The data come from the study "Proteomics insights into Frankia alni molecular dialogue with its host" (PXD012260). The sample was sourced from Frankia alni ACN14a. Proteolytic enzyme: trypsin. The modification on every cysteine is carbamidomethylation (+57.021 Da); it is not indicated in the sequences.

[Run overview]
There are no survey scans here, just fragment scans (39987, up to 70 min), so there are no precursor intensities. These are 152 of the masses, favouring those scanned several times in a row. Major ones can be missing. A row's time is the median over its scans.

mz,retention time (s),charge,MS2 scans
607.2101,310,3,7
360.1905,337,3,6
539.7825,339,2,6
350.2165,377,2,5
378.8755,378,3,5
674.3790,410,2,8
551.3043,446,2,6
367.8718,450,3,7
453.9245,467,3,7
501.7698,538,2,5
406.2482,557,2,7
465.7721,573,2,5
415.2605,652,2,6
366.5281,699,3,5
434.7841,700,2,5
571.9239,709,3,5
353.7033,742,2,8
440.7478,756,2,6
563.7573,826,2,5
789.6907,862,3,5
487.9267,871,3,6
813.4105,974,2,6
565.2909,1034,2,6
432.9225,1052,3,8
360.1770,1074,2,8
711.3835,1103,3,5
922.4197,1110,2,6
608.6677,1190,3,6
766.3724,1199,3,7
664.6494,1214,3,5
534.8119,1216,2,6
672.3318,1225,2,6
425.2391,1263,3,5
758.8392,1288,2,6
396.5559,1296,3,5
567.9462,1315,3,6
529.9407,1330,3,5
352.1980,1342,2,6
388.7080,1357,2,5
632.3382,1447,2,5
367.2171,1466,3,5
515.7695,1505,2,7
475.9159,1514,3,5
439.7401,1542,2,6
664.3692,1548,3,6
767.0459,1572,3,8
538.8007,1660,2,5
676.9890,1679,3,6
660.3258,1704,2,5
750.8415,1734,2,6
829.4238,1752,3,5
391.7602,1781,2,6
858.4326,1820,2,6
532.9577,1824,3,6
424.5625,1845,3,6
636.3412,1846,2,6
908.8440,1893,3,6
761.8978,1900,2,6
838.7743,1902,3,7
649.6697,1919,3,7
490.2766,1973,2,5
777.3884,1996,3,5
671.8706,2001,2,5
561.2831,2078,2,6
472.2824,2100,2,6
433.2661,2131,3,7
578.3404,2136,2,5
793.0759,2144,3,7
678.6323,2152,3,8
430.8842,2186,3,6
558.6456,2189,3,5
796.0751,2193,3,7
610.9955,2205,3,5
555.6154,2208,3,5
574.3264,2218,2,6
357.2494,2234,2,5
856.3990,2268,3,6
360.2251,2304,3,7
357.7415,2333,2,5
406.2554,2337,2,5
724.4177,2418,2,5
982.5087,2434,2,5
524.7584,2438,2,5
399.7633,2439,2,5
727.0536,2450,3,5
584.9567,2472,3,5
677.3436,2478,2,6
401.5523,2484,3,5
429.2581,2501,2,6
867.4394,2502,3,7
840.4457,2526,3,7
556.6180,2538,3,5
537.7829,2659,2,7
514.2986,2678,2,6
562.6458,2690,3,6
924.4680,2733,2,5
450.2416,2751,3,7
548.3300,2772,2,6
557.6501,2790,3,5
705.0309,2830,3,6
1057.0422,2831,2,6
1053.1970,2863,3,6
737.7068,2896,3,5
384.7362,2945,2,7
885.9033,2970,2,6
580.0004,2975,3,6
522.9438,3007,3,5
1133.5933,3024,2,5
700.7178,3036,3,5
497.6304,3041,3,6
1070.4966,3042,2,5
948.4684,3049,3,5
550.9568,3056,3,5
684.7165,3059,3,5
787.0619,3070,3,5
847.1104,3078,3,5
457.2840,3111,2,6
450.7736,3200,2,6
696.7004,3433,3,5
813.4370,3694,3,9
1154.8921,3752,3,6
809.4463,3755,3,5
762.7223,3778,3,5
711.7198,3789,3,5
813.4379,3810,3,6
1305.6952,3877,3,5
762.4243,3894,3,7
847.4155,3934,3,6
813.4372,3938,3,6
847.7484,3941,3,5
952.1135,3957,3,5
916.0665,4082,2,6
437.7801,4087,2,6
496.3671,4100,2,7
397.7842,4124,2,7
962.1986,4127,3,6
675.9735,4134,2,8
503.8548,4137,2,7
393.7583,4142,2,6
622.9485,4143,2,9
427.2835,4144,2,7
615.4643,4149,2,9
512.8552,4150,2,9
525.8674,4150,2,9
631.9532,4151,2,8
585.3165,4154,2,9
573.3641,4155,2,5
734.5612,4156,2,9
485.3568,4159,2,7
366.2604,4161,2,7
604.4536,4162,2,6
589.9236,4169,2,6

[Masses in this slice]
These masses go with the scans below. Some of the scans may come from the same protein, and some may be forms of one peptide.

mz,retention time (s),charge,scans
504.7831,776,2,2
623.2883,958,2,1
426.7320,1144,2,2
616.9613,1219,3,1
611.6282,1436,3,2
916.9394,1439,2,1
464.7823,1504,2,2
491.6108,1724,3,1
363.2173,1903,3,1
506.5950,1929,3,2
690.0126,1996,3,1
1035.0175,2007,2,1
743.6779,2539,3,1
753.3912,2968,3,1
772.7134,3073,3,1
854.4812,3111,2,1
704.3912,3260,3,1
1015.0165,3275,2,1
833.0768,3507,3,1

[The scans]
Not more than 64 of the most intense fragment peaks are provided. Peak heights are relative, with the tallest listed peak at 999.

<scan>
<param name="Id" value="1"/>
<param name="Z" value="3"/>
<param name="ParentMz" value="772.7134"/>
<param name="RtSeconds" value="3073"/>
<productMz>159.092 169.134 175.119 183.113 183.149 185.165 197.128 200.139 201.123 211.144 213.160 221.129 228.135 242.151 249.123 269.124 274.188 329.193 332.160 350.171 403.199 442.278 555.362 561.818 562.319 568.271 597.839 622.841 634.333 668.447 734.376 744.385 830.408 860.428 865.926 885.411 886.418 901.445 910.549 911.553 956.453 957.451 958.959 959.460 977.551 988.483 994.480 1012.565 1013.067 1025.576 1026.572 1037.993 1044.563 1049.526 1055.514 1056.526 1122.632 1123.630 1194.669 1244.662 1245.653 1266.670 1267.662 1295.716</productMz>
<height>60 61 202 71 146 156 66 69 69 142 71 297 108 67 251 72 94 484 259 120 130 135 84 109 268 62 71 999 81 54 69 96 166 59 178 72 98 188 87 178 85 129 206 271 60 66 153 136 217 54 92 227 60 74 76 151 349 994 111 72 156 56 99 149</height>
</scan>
Peptide matches:
* GALSADAAGDQDPRDDFALIAAR (0.90)
Protein: Mycothiol-dependent maleylpyruvate isomerase metal-binding domain-containing protein (FRAAL4123, Q0RIA6)
Interpreted peaks: 175.119 y1, 242.151 b3, 568.271 b7-H2O, 622.841 y11^2, 744.385 y13^2, 830.408 y15^2, 865.926 y16^2, 901.445 y17^2, 958.959 y18^2, 959.460 y18^2 M+1, 994.480 y19^2, 1037.993 y20^2

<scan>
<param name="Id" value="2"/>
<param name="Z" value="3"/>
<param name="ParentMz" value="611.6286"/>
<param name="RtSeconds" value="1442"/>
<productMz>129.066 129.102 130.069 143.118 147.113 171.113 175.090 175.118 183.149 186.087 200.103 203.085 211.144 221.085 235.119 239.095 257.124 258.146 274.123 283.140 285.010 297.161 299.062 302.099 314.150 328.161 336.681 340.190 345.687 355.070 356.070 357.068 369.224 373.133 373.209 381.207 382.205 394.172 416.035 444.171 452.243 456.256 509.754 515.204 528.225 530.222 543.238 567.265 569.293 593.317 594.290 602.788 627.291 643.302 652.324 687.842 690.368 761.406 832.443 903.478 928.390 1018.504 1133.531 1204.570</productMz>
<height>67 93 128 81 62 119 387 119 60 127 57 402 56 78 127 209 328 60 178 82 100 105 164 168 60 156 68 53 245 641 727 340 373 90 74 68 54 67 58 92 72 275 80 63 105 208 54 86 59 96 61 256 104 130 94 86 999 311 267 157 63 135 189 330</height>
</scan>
Peptide matches:
* MAAGQAVADDAAAPHSPPR (0.99)
Protein: Deferrochelatase (FRAAL1401, Q0RQW3)
Interpreted peaks: 129.066 internal AG, 143.118 internal AV-CO, 171.113 internal AV, 175.090 a2, 175.118 y1, 186.087 internal GQ, 200.103 internal QA, 203.085 b2, 235.119 internal PH, 257.124 internal AGQ, 274.123 b3, 297.161 y5^2, 302.099 internal ADD, 328.161 internal AAGQ, 336.681 y6-H2O^2, 345.687 y6^2, 369.224 y3, 373.133 internal ADDA, 381.207 y7^2, 452.243 y9^2, 456.256 y4, 509.754 y10^2, 567.265 y11^2, 593.317 y5, 602.788 y12^2, 652.324 y13^2, 687.842 y14^2, 690.368 y6, 761.406 y7, 832.443 y8, 903.478 y9, 1018.504 y10, 1133.531 y11, 1204.570 y12

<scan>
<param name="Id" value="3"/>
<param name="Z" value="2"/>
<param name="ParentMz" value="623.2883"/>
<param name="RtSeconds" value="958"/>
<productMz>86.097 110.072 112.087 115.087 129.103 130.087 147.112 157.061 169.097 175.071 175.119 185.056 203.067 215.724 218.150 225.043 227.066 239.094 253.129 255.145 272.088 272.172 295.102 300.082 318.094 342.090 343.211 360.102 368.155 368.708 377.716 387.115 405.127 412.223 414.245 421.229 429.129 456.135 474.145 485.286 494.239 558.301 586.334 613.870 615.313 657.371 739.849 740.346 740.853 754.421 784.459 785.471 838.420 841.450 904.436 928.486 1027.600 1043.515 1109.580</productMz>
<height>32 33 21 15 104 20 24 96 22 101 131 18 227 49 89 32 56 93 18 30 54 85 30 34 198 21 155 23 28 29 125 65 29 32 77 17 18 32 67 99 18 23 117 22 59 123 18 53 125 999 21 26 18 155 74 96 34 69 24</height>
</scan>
Peptide matches:
* SDDSSPATAAAPR (0.99)
Protein: Deferrochelatase (FRAAL1401, Q0RQW3)
Interpreted peaks: 112.087 R-NH3 immonium, 169.097 internal PA, 175.071 a2, 175.119 y1, 185.056 b2-H2O, 203.067 b2, 255.145 y2-NH3, 272.172 y2, 300.082 b3-H2O, 318.094 b3, 343.211 y3, 368.708 y8-H2O^2, 377.716 y8^2, 387.115 b4-H2O, 405.127 b4, 412.223 y9-H2O^2, 414.245 y4, 421.229 y9^2, 474.145 b5-H2O, 485.286 y5, 586.334 y6, 657.371 y7, 754.421 y8, 841.450 y9, 928.486 y10, 1043.515 y11

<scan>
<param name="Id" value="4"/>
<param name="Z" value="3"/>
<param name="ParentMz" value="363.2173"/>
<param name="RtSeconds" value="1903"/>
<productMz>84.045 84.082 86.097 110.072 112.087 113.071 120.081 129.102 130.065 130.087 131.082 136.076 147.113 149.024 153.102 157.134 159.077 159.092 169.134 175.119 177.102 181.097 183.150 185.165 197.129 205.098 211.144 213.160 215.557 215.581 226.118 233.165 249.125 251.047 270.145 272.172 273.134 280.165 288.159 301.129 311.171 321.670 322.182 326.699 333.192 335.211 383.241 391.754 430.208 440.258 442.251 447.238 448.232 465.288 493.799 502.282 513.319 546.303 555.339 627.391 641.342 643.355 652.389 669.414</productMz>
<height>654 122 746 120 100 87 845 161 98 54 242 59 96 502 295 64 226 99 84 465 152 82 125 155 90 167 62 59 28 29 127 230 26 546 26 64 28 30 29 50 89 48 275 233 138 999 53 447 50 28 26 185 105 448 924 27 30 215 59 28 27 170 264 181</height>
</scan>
Peptide matches:
* TGFLPIQRR (0.99)
Protein: Deferrochelatase (FRAAL1401, Q0RQW3)
Interpreted peaks: 84.045 Q-NH3 immonium, 86.097 L/I immonium, 112.087 R-NH3 immonium, 120.081 F immonium, 131.082 a2, 159.077 b2, 175.119 y1, 177.102 internal GF-CO, 183.150 internal LP-CO, 205.098 internal GF, 211.144 internal LP, 326.699 y5-NH3^2, 335.211 y5^2, 383.241 y6-NH3^2, 391.754 y6^2, 442.251 y3-NH3, 465.288 y7^2, 493.799 y8^2, 555.339 y4-NH3, 652.389 y5-NH3, 669.414 y5

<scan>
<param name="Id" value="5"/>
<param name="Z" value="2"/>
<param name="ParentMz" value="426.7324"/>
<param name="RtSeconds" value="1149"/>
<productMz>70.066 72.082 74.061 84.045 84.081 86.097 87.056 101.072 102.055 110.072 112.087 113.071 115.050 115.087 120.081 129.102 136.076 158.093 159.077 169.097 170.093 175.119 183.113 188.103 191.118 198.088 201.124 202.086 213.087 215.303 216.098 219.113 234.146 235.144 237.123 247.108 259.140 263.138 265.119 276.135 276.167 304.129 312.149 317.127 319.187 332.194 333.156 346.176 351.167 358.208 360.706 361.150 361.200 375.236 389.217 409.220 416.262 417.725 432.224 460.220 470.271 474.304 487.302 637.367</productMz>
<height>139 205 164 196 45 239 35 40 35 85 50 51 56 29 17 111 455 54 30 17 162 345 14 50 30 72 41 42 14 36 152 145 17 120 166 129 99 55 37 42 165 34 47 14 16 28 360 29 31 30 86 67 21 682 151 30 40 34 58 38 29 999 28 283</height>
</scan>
Peptide matches:
* GGTYVVTR (0.99)
Protein: Deferrochelatase (FRAAL1401, Q0RQW3)
Interpreted peaks: 72.082 V immonium, 74.061 T immonium, 87.056 a2, 112.087 R-NH3 immonium, 115.050 b2, 136.076 Y immonium, 158.093 y1-NH3, 159.077 internal GT, 175.119 y1, 183.113 internal VT-H2O, 188.103 a3, 198.088 b3-H2O, 201.124 internal VT, 216.098 b3, 235.144 internal YV-CO, 237.123 internal TY-CO, 247.108 internal TY-H2O, 259.140 y2-NH3, 263.138 internal YV, 265.119 internal TY, 276.167 y2, 319.187 y5^2, 358.208 y3-NH3, 360.706 y6-H2O^2, 361.150 b4-H2O, 361.200 y6-NH3^2, 375.236 y3, 389.217 y7-H2O^2, 417.725 precursor-H2O^2, 460.220 b5-H2O, 474.304 y4, 637.367 y5

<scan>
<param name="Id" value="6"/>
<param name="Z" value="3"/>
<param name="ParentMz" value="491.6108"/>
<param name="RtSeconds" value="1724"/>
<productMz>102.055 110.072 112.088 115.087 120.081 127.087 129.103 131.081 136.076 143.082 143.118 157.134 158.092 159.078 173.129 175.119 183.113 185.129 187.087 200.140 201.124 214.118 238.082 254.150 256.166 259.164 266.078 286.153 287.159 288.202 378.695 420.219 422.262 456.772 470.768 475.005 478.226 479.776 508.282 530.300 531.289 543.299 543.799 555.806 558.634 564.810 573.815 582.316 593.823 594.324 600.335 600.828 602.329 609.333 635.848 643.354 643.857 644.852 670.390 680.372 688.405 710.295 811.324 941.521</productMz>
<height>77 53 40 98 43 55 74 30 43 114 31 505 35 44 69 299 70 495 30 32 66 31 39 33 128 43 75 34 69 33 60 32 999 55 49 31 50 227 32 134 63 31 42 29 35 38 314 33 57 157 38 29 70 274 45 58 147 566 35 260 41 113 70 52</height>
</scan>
Peptide matches:
* LAAASTN(+0.98)GGATILRR (0.98)
Protein: Deferrochelatase (FRAAL1401, Q0RQW3)
Interpreted peaks: 112.088 R-NH3 immonium, 115.087 internal AA-CO, 131.081 internal AS-CO, 143.082 internal AA, 157.134 a2, 158.092 y1-NH3, 159.078 internal AS, 175.119 y1, 185.129 b2, 214.118 internal AAA, 256.166 b3, 422.262 y8^2, 470.768 y9-H2O^2, 479.776 y9^2, 530.300 y10^2, 564.810 y11-H2O^2, 573.815 y11^2, 600.335 y12-H2O^2, 609.333 y12^2, 635.848 y13-H2O^2, 644.852 y13^2, 680.372 y14^2, 941.521 y9-NH3

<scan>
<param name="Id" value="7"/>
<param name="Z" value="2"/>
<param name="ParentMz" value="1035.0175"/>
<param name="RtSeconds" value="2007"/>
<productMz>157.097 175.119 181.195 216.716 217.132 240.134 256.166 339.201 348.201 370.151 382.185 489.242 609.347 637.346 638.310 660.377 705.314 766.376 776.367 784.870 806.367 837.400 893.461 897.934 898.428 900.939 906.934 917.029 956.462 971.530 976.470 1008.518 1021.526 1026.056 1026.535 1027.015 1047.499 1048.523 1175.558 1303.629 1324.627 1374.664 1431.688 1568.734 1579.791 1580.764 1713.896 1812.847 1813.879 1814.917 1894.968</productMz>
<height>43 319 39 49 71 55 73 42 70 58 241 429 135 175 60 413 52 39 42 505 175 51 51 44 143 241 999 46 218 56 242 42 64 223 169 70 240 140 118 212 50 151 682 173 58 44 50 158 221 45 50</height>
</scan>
Peptide matches:
* GVVPFHGAQQAGITTDAQDR as its M+1 isotope (0.99)
Protein: Deferrochelatase (FRAAL1401, Q0RQW3)
Interpreted peaks: 157.097 b2, 175.119 y1, 256.166 b3, 382.185 internal PFH, 489.242 y4, 609.347 a6, 637.346 b6, 705.314 y6, 776.367 y15-NH3^2, 784.870 y15^2, 806.367 y7, 893.461 b9, 897.934 y17-H2O^2, 898.428 y17-NH3^2, 906.934 y17^2, 956.462 y18^2, 976.470 y9, 1021.526 b10, 1047.499 y10, 1175.558 y11, 1303.629 y12, 1374.664 y13, 1431.688 y14, 1568.734 y15, 1579.791 b16, 1812.847 y17

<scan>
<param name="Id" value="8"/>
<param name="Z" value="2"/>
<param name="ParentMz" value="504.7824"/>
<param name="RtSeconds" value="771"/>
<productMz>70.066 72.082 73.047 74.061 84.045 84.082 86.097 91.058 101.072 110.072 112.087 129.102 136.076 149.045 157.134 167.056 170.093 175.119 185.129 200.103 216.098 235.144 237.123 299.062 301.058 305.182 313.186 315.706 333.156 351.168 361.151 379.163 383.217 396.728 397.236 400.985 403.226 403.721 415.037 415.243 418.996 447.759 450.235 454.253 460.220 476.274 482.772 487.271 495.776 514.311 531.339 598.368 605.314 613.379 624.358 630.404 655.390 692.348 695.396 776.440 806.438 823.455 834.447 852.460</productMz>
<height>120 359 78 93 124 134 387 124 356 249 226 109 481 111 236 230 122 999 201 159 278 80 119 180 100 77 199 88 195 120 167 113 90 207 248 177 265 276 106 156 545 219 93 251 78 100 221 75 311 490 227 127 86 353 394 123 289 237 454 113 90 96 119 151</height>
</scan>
Against scan 5, this peptide measures about 156.10 Da heavier. The peaks in common include that scan's b3 and y1. Moved by the same mass, divided by the ion's charge: that scan's y3 to 531.339 (y4 here), y4 to 630.404 (y5 here), y5^2 to 397.236 (y6^2 here).
Peptide matches:
* GGTYVVTRR (0.99)
Protein: Deferrochelatase (FRAAL1401, Q0RQW3)
Interpreted peaks: 72.082 V immonium, 74.061 T immonium, 112.087 R-NH3 immonium, 136.076 Y immonium, 175.119 y1, 216.098 b3, 315.706 y5^2, 351.168 a4, 361.151 b4-H2O, 379.163 b4, 397.236 y6^2, 415.243 y3-NH3, 447.759 y7^2, 460.220 b5-H2O, 476.274 y8^2, 495.776 precursor-H2O^2, 514.311 y4-NH3, 531.339 y4, 613.379 y5-NH3, 630.404 y5, 776.440 y6-NH3, 834.447 b8

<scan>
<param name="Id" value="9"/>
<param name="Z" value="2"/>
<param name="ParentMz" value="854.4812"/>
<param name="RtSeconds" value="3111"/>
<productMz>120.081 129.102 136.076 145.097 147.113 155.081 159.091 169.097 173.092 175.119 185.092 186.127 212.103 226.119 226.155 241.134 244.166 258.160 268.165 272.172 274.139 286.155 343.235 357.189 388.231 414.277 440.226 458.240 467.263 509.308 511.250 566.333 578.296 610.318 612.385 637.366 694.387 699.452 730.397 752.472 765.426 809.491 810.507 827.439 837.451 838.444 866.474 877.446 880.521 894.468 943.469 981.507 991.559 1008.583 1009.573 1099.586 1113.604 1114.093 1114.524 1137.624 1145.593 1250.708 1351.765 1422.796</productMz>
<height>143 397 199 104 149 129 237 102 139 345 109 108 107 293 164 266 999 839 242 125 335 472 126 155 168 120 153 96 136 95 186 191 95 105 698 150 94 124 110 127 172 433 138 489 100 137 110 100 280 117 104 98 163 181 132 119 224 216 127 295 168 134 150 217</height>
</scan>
Peptide matches:
* WVATLEQAGPQIAVPK (0.90)
Protein: Mycothiol-dependent maleylpyruvate isomerase metal-binding domain-containing protein (FRAAL4123, Q0RIA6)
Interpreted peaks: 129.102 y1-H2O, 147.113 y1, 159.091 W immonium, 226.119 internal AGP, 226.155 y2-H2O, 244.166 y2, 258.160 a2, 268.165 internal AVP, 286.155 b2, 343.235 y3, 357.189 b3, 440.226 b4-H2O, 458.240 b4, 509.308 internal PQIAV, 752.472 y7, 809.491 y8, 880.521 y9, 991.559 y10-NH3, 1008.583 y10, 1137.624 y11, 1250.708 y12, 1351.765 y13, 1422.796 y14

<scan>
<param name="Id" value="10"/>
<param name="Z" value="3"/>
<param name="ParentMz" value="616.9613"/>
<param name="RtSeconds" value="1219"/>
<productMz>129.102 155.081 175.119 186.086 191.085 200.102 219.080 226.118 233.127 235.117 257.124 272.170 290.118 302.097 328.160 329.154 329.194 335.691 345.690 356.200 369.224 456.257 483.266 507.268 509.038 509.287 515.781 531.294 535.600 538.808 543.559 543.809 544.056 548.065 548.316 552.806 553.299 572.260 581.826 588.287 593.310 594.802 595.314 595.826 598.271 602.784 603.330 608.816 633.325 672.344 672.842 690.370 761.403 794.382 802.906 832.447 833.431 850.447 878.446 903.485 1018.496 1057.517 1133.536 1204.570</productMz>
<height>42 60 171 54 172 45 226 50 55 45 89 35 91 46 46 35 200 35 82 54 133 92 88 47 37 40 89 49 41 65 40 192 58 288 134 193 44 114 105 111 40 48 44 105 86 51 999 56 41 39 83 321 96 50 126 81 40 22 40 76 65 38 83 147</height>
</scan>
Relative to scan 2, the neutral mass is about 16.00 Da heavier. The peaks in common include that scan's y6^2, y7, y8, y9, y10, y11, y12 and y12^2. Shifted by that mass: that scan's b2 to 219.080, b3 to 290.118.
Peptide matches:
* M(+15.99)AAGQAVADDAAAPHSPPR (0.99)
Protein: Deferrochelatase (FRAAL1401, Q0RQW3)
Interpreted peaks: 155.081 b2-CH4SO, 175.119 y1, 191.085 a2, 200.102 internal AAG, 219.080 b2, 226.118 b3-CH4SO, 257.124 internal AGQ, 272.170 y2, 290.118 b3, 302.097 internal ADD, 328.160 internal AAGQ, 345.690 y6^2, 369.224 y3, 456.257 y4, 593.310 y5, 602.784 y12^2, 690.370 y6, 761.403 y7, 832.447 y8, 903.485 y9, 1018.496 y10, 1133.536 y11, 1204.570 y12

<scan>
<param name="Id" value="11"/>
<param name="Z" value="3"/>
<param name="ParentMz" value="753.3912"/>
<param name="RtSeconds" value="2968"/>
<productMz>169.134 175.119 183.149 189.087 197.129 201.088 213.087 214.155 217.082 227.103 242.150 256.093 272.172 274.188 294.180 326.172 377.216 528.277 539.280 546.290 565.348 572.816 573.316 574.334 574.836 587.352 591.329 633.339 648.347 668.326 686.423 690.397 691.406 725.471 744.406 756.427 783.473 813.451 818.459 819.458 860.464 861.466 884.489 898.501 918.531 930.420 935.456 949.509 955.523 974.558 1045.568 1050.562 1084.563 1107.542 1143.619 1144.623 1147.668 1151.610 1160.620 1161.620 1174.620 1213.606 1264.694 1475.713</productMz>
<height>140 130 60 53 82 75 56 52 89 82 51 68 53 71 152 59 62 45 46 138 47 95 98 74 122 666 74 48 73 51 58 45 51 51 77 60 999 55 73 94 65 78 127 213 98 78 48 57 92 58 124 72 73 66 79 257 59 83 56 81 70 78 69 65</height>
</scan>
Peptide matches:
* TKTSGAPLGAAEEFDPVPLTTR (0.99)
Protein: Deferrochelatase (FRAAL1401, Q0RQW3)
Interpreted peaks: 169.134 internal PV-CO, 175.119 y1, 189.087 internal TS, 197.129 internal PV, 201.088 internal AE, 213.087 internal DP, 242.150 internal LGA, 294.180 y5^2, 377.216 y3, 528.277 b6-H2O, 539.280 internal PLGAAE, 546.290 b6, 587.352 y5, 686.423 y6, 756.427 b8, 783.473 y7, 813.451 b9, 884.489 b10, 898.501 y8, 955.523 b11, 1045.568 y9, 1084.563 b12, 1174.620 y10, 1213.606 b13, 1475.713 b15
Further peaks fit a co-eluting peptide: DTGSPEVQVAMLTR (2+, m/z 752.38): 217.082 b2, 591.329 y5, 690.397 y6, 818.459 y7, 1143.619 y10

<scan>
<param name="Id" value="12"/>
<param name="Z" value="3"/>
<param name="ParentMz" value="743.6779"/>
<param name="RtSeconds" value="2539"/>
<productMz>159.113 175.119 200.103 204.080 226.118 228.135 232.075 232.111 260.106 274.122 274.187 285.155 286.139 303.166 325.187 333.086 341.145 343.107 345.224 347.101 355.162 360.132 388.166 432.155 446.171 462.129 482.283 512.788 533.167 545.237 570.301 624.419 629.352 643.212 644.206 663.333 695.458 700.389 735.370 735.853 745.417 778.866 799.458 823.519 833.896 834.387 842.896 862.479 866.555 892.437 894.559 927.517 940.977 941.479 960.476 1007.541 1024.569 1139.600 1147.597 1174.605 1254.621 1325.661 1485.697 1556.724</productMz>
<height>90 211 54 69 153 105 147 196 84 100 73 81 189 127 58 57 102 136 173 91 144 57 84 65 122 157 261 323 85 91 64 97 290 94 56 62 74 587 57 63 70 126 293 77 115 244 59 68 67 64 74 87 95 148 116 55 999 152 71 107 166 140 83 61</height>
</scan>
Peptide matches:
* GDLCVQACADDPQVAFHAVR (0.99)
Protein: Deferrochelatase (FRAAL1401, Q0RQW3)
Interpreted peaks: 175.119 y1, 200.103 internal QA, 204.080 internal AC-CO, 226.118 internal PQ, 228.135 internal VQ, 232.075 internal AC, 232.111 internal CV-CO, 260.106 internal CV, 274.122 internal LC, 274.187 y2, 286.139 b3, 325.187 internal PQV, 341.145 internal DPQ, 345.224 y3, 347.101 internal CAD, 360.132 internal QAC, 388.166 internal CVQ, 446.171 b4, 462.129 internal CADD, 482.283 y4, 512.788 y9^2, 545.237 b5, 570.301 y10^2, 629.352 y5, 663.333 y12^2, 700.389 y6, 778.866 y14^2, 799.458 y7, 833.896 y15-H2O^2, 834.387 y15-NH3^2, 842.896 y15^2, 892.437 y16^2, 927.517 y8, 1007.541 y9-NH3, 1024.569 y9, 1139.600 y10, 1254.621 y11, 1325.661 y12, 1485.697 y13, 1556.724 y14

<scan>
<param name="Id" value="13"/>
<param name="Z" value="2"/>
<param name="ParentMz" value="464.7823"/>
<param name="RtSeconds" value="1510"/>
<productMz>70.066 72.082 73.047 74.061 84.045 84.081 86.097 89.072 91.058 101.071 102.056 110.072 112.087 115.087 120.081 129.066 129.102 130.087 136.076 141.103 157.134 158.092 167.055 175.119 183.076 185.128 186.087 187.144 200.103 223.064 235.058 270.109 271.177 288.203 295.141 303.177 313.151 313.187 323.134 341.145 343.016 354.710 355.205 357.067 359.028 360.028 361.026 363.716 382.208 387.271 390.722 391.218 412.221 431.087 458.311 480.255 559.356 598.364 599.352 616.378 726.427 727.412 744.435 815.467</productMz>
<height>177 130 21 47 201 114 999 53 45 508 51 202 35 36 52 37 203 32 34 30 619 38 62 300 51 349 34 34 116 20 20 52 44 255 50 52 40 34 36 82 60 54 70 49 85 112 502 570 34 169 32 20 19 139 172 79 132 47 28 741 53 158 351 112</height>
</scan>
Peptide matches:
* LAQGTAVLR (0.99)
Protein: Deferrochelatase (FRAAL1401, Q0RQW3)
Interpreted peaks: 72.082 V immonium, 74.061 T immonium, 84.045 Q-NH3 immonium, 86.097 L/I immonium, 101.071 Q immonium, 112.087 R-NH3 immonium, 157.134 a2, 158.092 y1-NH3, 175.119 y1, 185.128 b2, 186.087 internal QG, 200.103 internal AQ, 271.177 y2-NH3, 288.203 y2, 313.187 b3, 363.716 y7-H2O^2, 387.271 y3, 458.311 y4, 559.356 y5, 598.364 y6-H2O, 599.352 y6-NH3, 616.378 y6, 726.427 y7-H2O, 727.412 y7-NH3, 744.435 y7, 815.467 y8

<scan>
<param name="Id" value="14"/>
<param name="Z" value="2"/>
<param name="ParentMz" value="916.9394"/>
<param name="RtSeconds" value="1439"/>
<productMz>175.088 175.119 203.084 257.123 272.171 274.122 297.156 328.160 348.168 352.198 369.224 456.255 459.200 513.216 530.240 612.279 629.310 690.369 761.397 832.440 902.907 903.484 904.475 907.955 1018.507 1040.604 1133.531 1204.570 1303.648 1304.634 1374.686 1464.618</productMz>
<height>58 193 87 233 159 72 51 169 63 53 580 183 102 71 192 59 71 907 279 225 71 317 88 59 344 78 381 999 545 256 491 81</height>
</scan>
The same neutral mass as scan 2, at another charge and at about the same time. The peaks in common include scan 2's y4, y6, y7, y8, y9, y10, y11 and y12.
Peptide matches:
* MAAGQAVADDAAAPHSPPR (0.99)
Protein: Deferrochelatase (FRAAL1401, Q0RQW3)
Interpreted peaks: 175.088 a2, 175.119 y1, 203.084 b2, 257.123 internal AGQ, 272.171 y2, 274.122 b3, 328.160 internal AAGQ, 352.198 y3-NH3, 369.224 y3, 456.255 y4, 459.200 b5, 513.216 b6-NH3, 530.240 b6, 612.279 b7-NH3, 629.310 b7, 690.369 y6, 761.397 y7, 832.440 y8, 903.484 y9, 1018.507 y10, 1133.531 y11, 1204.570 y12, 1303.648 y13, 1374.686 y14

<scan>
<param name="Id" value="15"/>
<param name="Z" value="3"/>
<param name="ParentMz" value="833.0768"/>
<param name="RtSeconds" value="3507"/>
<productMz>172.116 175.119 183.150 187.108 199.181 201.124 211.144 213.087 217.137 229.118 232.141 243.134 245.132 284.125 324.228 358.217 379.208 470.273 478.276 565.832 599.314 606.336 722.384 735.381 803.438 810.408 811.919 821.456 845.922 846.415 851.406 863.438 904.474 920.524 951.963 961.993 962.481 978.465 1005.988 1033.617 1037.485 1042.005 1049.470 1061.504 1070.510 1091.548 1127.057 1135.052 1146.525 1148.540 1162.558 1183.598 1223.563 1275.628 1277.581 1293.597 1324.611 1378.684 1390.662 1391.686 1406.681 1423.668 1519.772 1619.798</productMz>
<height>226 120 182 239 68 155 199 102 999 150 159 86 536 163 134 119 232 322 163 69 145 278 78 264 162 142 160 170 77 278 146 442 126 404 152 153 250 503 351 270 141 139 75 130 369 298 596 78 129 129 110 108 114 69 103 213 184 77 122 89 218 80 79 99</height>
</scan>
Peptide matches:
* MLLESWDRDFLLDQEQVFGR (0.99)
Protein: Deferrochelatase (FRAAL1401, Q0RQW3)
Interpreted peaks: 175.119 y1, 201.124 internal LD-CO, 217.137 a2, 229.118 internal LD, 232.141 y2, 243.134 internal LE, 245.132 b2, 358.217 b3, 379.208 y3, 478.276 y4, 606.336 y5, 735.381 y6, 811.919 y13^2, 846.415 y7-NH3, 863.438 y7, 962.481 y15^2, 978.465 y8, 1005.988 y16^2, 1061.504 y17-H2O^2, 1070.510 y17^2, 1091.548 y9, 1127.057 y18^2, 1146.525 b9, 1183.598 y19^2, 1293.597 b10, 1378.684 a11, 1406.681 b11, 1519.772 b12

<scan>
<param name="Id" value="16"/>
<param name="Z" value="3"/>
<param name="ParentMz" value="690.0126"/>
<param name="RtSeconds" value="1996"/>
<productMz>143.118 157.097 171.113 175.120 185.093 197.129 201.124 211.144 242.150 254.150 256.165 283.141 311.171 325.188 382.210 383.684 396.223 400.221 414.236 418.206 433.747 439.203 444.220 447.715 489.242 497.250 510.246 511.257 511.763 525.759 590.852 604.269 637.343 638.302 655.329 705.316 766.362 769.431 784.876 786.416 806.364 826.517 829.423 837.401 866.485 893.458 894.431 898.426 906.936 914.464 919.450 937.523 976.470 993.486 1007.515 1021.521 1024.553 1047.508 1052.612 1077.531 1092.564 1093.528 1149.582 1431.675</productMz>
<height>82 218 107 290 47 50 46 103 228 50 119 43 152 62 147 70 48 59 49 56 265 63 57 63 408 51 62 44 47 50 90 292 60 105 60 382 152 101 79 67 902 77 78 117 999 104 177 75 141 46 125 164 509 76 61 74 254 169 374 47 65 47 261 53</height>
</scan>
Peptide matches:
* GVVPFHGAQQAGITTDAQDR (0.99)
Protein: Deferrochelatase (FRAAL1401, Q0RQW3)
Interpreted peaks: 157.097 b2, 175.120 y1, 197.129 internal VP, 256.165 b3, 418.206 y3, 489.242 y4, 510.246 internal PFHGA, 604.269 y5, 637.343 b6, 638.302 internal PFHGAQ, 705.316 y6, 784.876 y15^2, 806.364 y7, 893.458 b9, 898.426 y17-NH3^2, 906.936 y17^2, 919.450 y8, 976.470 y9, 1021.521 b10, 1047.508 y10, 1092.564 b11, 1149.582 b12, 1431.675 y14
Further peaks fit a co-eluting peptide: VAALSAPPAAGVQAR (2+, m/z 689.89): 171.113 b2, 242.150 b3, 769.431 y8, 866.485 y9, 937.523 y10, 1024.553 y11

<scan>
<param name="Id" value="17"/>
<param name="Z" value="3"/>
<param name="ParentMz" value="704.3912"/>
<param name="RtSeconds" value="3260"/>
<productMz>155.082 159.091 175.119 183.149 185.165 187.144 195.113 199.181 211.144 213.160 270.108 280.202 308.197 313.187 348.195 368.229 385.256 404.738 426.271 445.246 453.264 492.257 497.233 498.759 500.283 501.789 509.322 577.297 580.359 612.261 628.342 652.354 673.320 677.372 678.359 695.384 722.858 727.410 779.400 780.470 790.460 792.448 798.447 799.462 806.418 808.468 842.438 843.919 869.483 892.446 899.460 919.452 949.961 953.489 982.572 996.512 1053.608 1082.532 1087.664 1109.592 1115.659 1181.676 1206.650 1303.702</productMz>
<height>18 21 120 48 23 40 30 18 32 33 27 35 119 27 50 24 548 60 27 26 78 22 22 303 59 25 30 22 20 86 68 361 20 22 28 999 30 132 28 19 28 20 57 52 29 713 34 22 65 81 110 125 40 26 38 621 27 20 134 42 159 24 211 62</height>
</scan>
Peptide matches:
* RPAALADIPPLPGDNLDPLR (0.99)
Protein: Deferrochelatase (FRAAL1401, Q0RQW3)
Interpreted peaks: 155.082 internal PG, 175.119 y1, 183.149 internal IP-CO, 195.113 internal PP, 211.144 internal IP, 270.108 internal PGD, 308.197 internal IPP, 348.195 b7^2, 368.229 y3-NH3, 385.256 y3, 404.738 b8^2, 453.264 b9^2, 497.233 internal PGDNL, 498.759 y9^2, 500.283 y4, 501.789 b10^2, 509.322 b5, 577.297 internal PPLPGD, 580.359 b6, 612.261 internal PGDNLD, 652.354 y12^2, 677.372 b7-H2O, 678.359 b7-NH3, 695.384 b7, 727.410 y6, 780.470 a8, 790.460 b8-H2O, 808.468 b8, 842.438 y7, 899.460 y8, 996.512 y9, 1087.664 a11, 1109.592 y10, 1115.659 b11, 1206.650 y11, 1303.702 y12

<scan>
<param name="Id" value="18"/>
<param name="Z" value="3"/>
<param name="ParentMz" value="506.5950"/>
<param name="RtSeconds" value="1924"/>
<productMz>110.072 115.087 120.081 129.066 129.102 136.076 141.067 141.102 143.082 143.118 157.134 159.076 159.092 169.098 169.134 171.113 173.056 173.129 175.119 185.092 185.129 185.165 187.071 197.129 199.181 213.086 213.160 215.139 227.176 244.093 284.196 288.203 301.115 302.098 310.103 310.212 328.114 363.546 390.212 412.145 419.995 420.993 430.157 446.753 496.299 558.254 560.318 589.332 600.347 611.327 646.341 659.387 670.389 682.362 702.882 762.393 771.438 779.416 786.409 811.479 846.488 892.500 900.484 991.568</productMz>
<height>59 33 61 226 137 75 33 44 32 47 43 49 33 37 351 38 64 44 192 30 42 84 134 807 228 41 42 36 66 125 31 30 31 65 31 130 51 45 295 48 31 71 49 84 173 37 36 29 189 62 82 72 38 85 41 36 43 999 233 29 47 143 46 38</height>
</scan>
Peptide matches:
* GADGEPVIPADAHIR (0.99)
Protein: Deferrochelatase (FRAAL1401, Q0RQW3)
Interpreted peaks: 110.072 H immonium, 129.066 b2, 141.102 internal PA-CO, 159.076 internal AD-CO, 169.098 internal PA, 169.134 internal PV-CO, 173.056 internal DG, 175.119 y1, 185.165 internal VI-CO, 187.071 internal AD, 197.129 internal PV, 213.160 internal VI, 244.093 b3, 288.203 y2, 301.115 b4, 302.098 internal DGE, 310.212 internal PVI, 390.212 y7^2, 412.145 b5-H2O, 430.157 b5, 446.753 y8^2, 496.299 y4, 611.327 y5, 682.362 y6, 762.393 y7-NH3, 779.416 y7, 892.500 y8, 991.568 y9

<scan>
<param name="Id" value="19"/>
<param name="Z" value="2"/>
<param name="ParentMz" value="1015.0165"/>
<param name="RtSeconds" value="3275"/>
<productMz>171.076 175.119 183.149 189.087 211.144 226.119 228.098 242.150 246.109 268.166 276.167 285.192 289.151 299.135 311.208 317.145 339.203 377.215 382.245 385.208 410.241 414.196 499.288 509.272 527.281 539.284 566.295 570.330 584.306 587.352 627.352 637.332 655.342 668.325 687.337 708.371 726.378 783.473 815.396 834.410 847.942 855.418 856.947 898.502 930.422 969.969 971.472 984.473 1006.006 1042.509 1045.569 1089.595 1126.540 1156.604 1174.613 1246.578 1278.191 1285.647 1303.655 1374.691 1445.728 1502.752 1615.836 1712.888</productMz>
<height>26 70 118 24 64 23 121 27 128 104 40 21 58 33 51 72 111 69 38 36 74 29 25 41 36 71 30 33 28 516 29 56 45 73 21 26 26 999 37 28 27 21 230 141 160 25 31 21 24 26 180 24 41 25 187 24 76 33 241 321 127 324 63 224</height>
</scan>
Compared with scan 11, the neutral mass is about 229.13 Da lighter. Shared peaks include scan 11's y1, y3, y5, y7, y8, y9 and y10. Shifted by that mass: that scan's b8 to 527.281 (b6 here), b9 to 584.306 (b7 here), b10 to 655.342 (b8 here), b11 to 726.378 (b9 here), b12 to 855.418 (b10 here).
Peptide matches:
* TSGAPLGAAEEFDPVPLTTR (0.99)
Protein: Deferrochelatase (FRAAL1401, Q0RQW3)
Interpreted peaks: 171.076 b2-H2O, 175.119 y1, 183.149 internal PL-CO, 189.087 b2, 211.144 internal PL, 226.119 internal GAP, 228.098 b3-H2O, 242.150 internal LGA, 246.109 b3, 268.166 internal PLG, 276.167 y2, 289.151 a4, 299.135 b4-H2O, 317.145 b4, 339.203 internal GAPL, 377.215 y3, 410.241 internal PLGAA, 414.196 b5, 499.288 a6, 509.272 b6-H2O, 527.281 b6, 539.284 internal PLGAAE, 566.295 b7-H2O, 570.330 y5-NH3, 584.306 b7, 587.352 y5, 637.332 b8-H2O, 655.342 b8, 708.371 b9-H2O, 726.378 b9, 783.473 y7, 847.942 y16-H2O^2, 855.418 b10, 856.947 y16^2, 898.502 y8, 984.473 b11, 1006.006 precursor-H2O^2, 1045.569 y9, 1156.604 y10-H2O, 1174.613 y10, 1285.647 y11-H2O, 1303.655 y11, 1374.691 y12, 1445.728 y13, 1502.752 y14, 1615.836 y15, 1712.888 y16

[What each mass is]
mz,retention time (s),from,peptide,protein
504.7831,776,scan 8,GGTYVVTRR,Deferrochelatase (Q0RQW3)
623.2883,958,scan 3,SDDSSPATAAAPR,Deferrochelatase (Q0RQW3)
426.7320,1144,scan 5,GGTYVVTR,Deferrochelatase (Q0RQW3)
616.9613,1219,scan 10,M(+15.99)AAGQAVADDAAAPHSPPR,Deferrochelatase (Q0RQW3)
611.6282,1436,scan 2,MAAGQAVADDAAAPHSPPR,Deferrochelatase (Q0RQW3)
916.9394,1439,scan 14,MAAGQAVADDAAAPHSPPR,Deferrochelatase (Q0RQW3)
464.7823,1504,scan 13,LAQGTAVLR,Deferrochelatase (Q0RQW3)
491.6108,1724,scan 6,LAAASTN(+0.98)GGATILRR,Deferrochelatase (Q0RQW3)
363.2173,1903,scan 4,TGFLPIQRR,Deferrochelatase (Q0RQW3)
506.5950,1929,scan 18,GADGEPVIPADAHIR,Deferrochelatase (Q0RQW3)
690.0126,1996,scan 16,GVVPFHGAQQAGITTDAQDR,Deferrochelatase (Q0RQW3)
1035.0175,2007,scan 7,GVVPFHGAQQAGITTDAQDR as its M+1 isotope,Deferrochelatase (Q0RQW3)
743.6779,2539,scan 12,GDLCVQACADDPQVAFHAVR,Deferrochelatase (Q0RQW3)
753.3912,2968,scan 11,TKTSGAPLGAAEEFDPVPLTTR,Deferrochelatase (Q0RQW3)
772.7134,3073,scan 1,GALSADAAGDQDPRDDFALIAAR,Mycothiol-dependent maleylpyruvate isomerase metal-binding domain-containing protein (Q0RIA6)
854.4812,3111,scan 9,WVATLEQAGPQIAVPK,Mycothiol-dependent maleylpyruvate isomerase metal-binding domain-containing protein (Q0RIA6)
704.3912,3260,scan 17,RPAALADIPPLPGDNLDPLR,Deferrochelatase (Q0RQW3)
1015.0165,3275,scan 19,TSGAPLGAAEEFDPVPLTTR,Deferrochelatase (Q0RQW3)
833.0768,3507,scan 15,MLLESWDRDFLLDQEQVFGR,Deferrochelatase (Q0RQW3)

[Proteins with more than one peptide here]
- Scans 1 and 9: 2 peptides of Mycothiol-dependent maleylpyruvate isomerase metal-binding domain-containing protein (FRAAL4123, Q0RIA6). These scans cover residues 89-127 of its 221 residues.
- Scans 2, 3, 4, 5, 6, 7, 8, 10, 11, 12, 13, 14, 15, 16, 17, 18 and 19: 14 peptides of Deferrochelatase (FRAAL1401, Q0RQW3). These scans cover residues 27-59, 90-108, 142-161, 164-183, 188-196, 253-261, 264-335 and 365-373 of its 412 residues.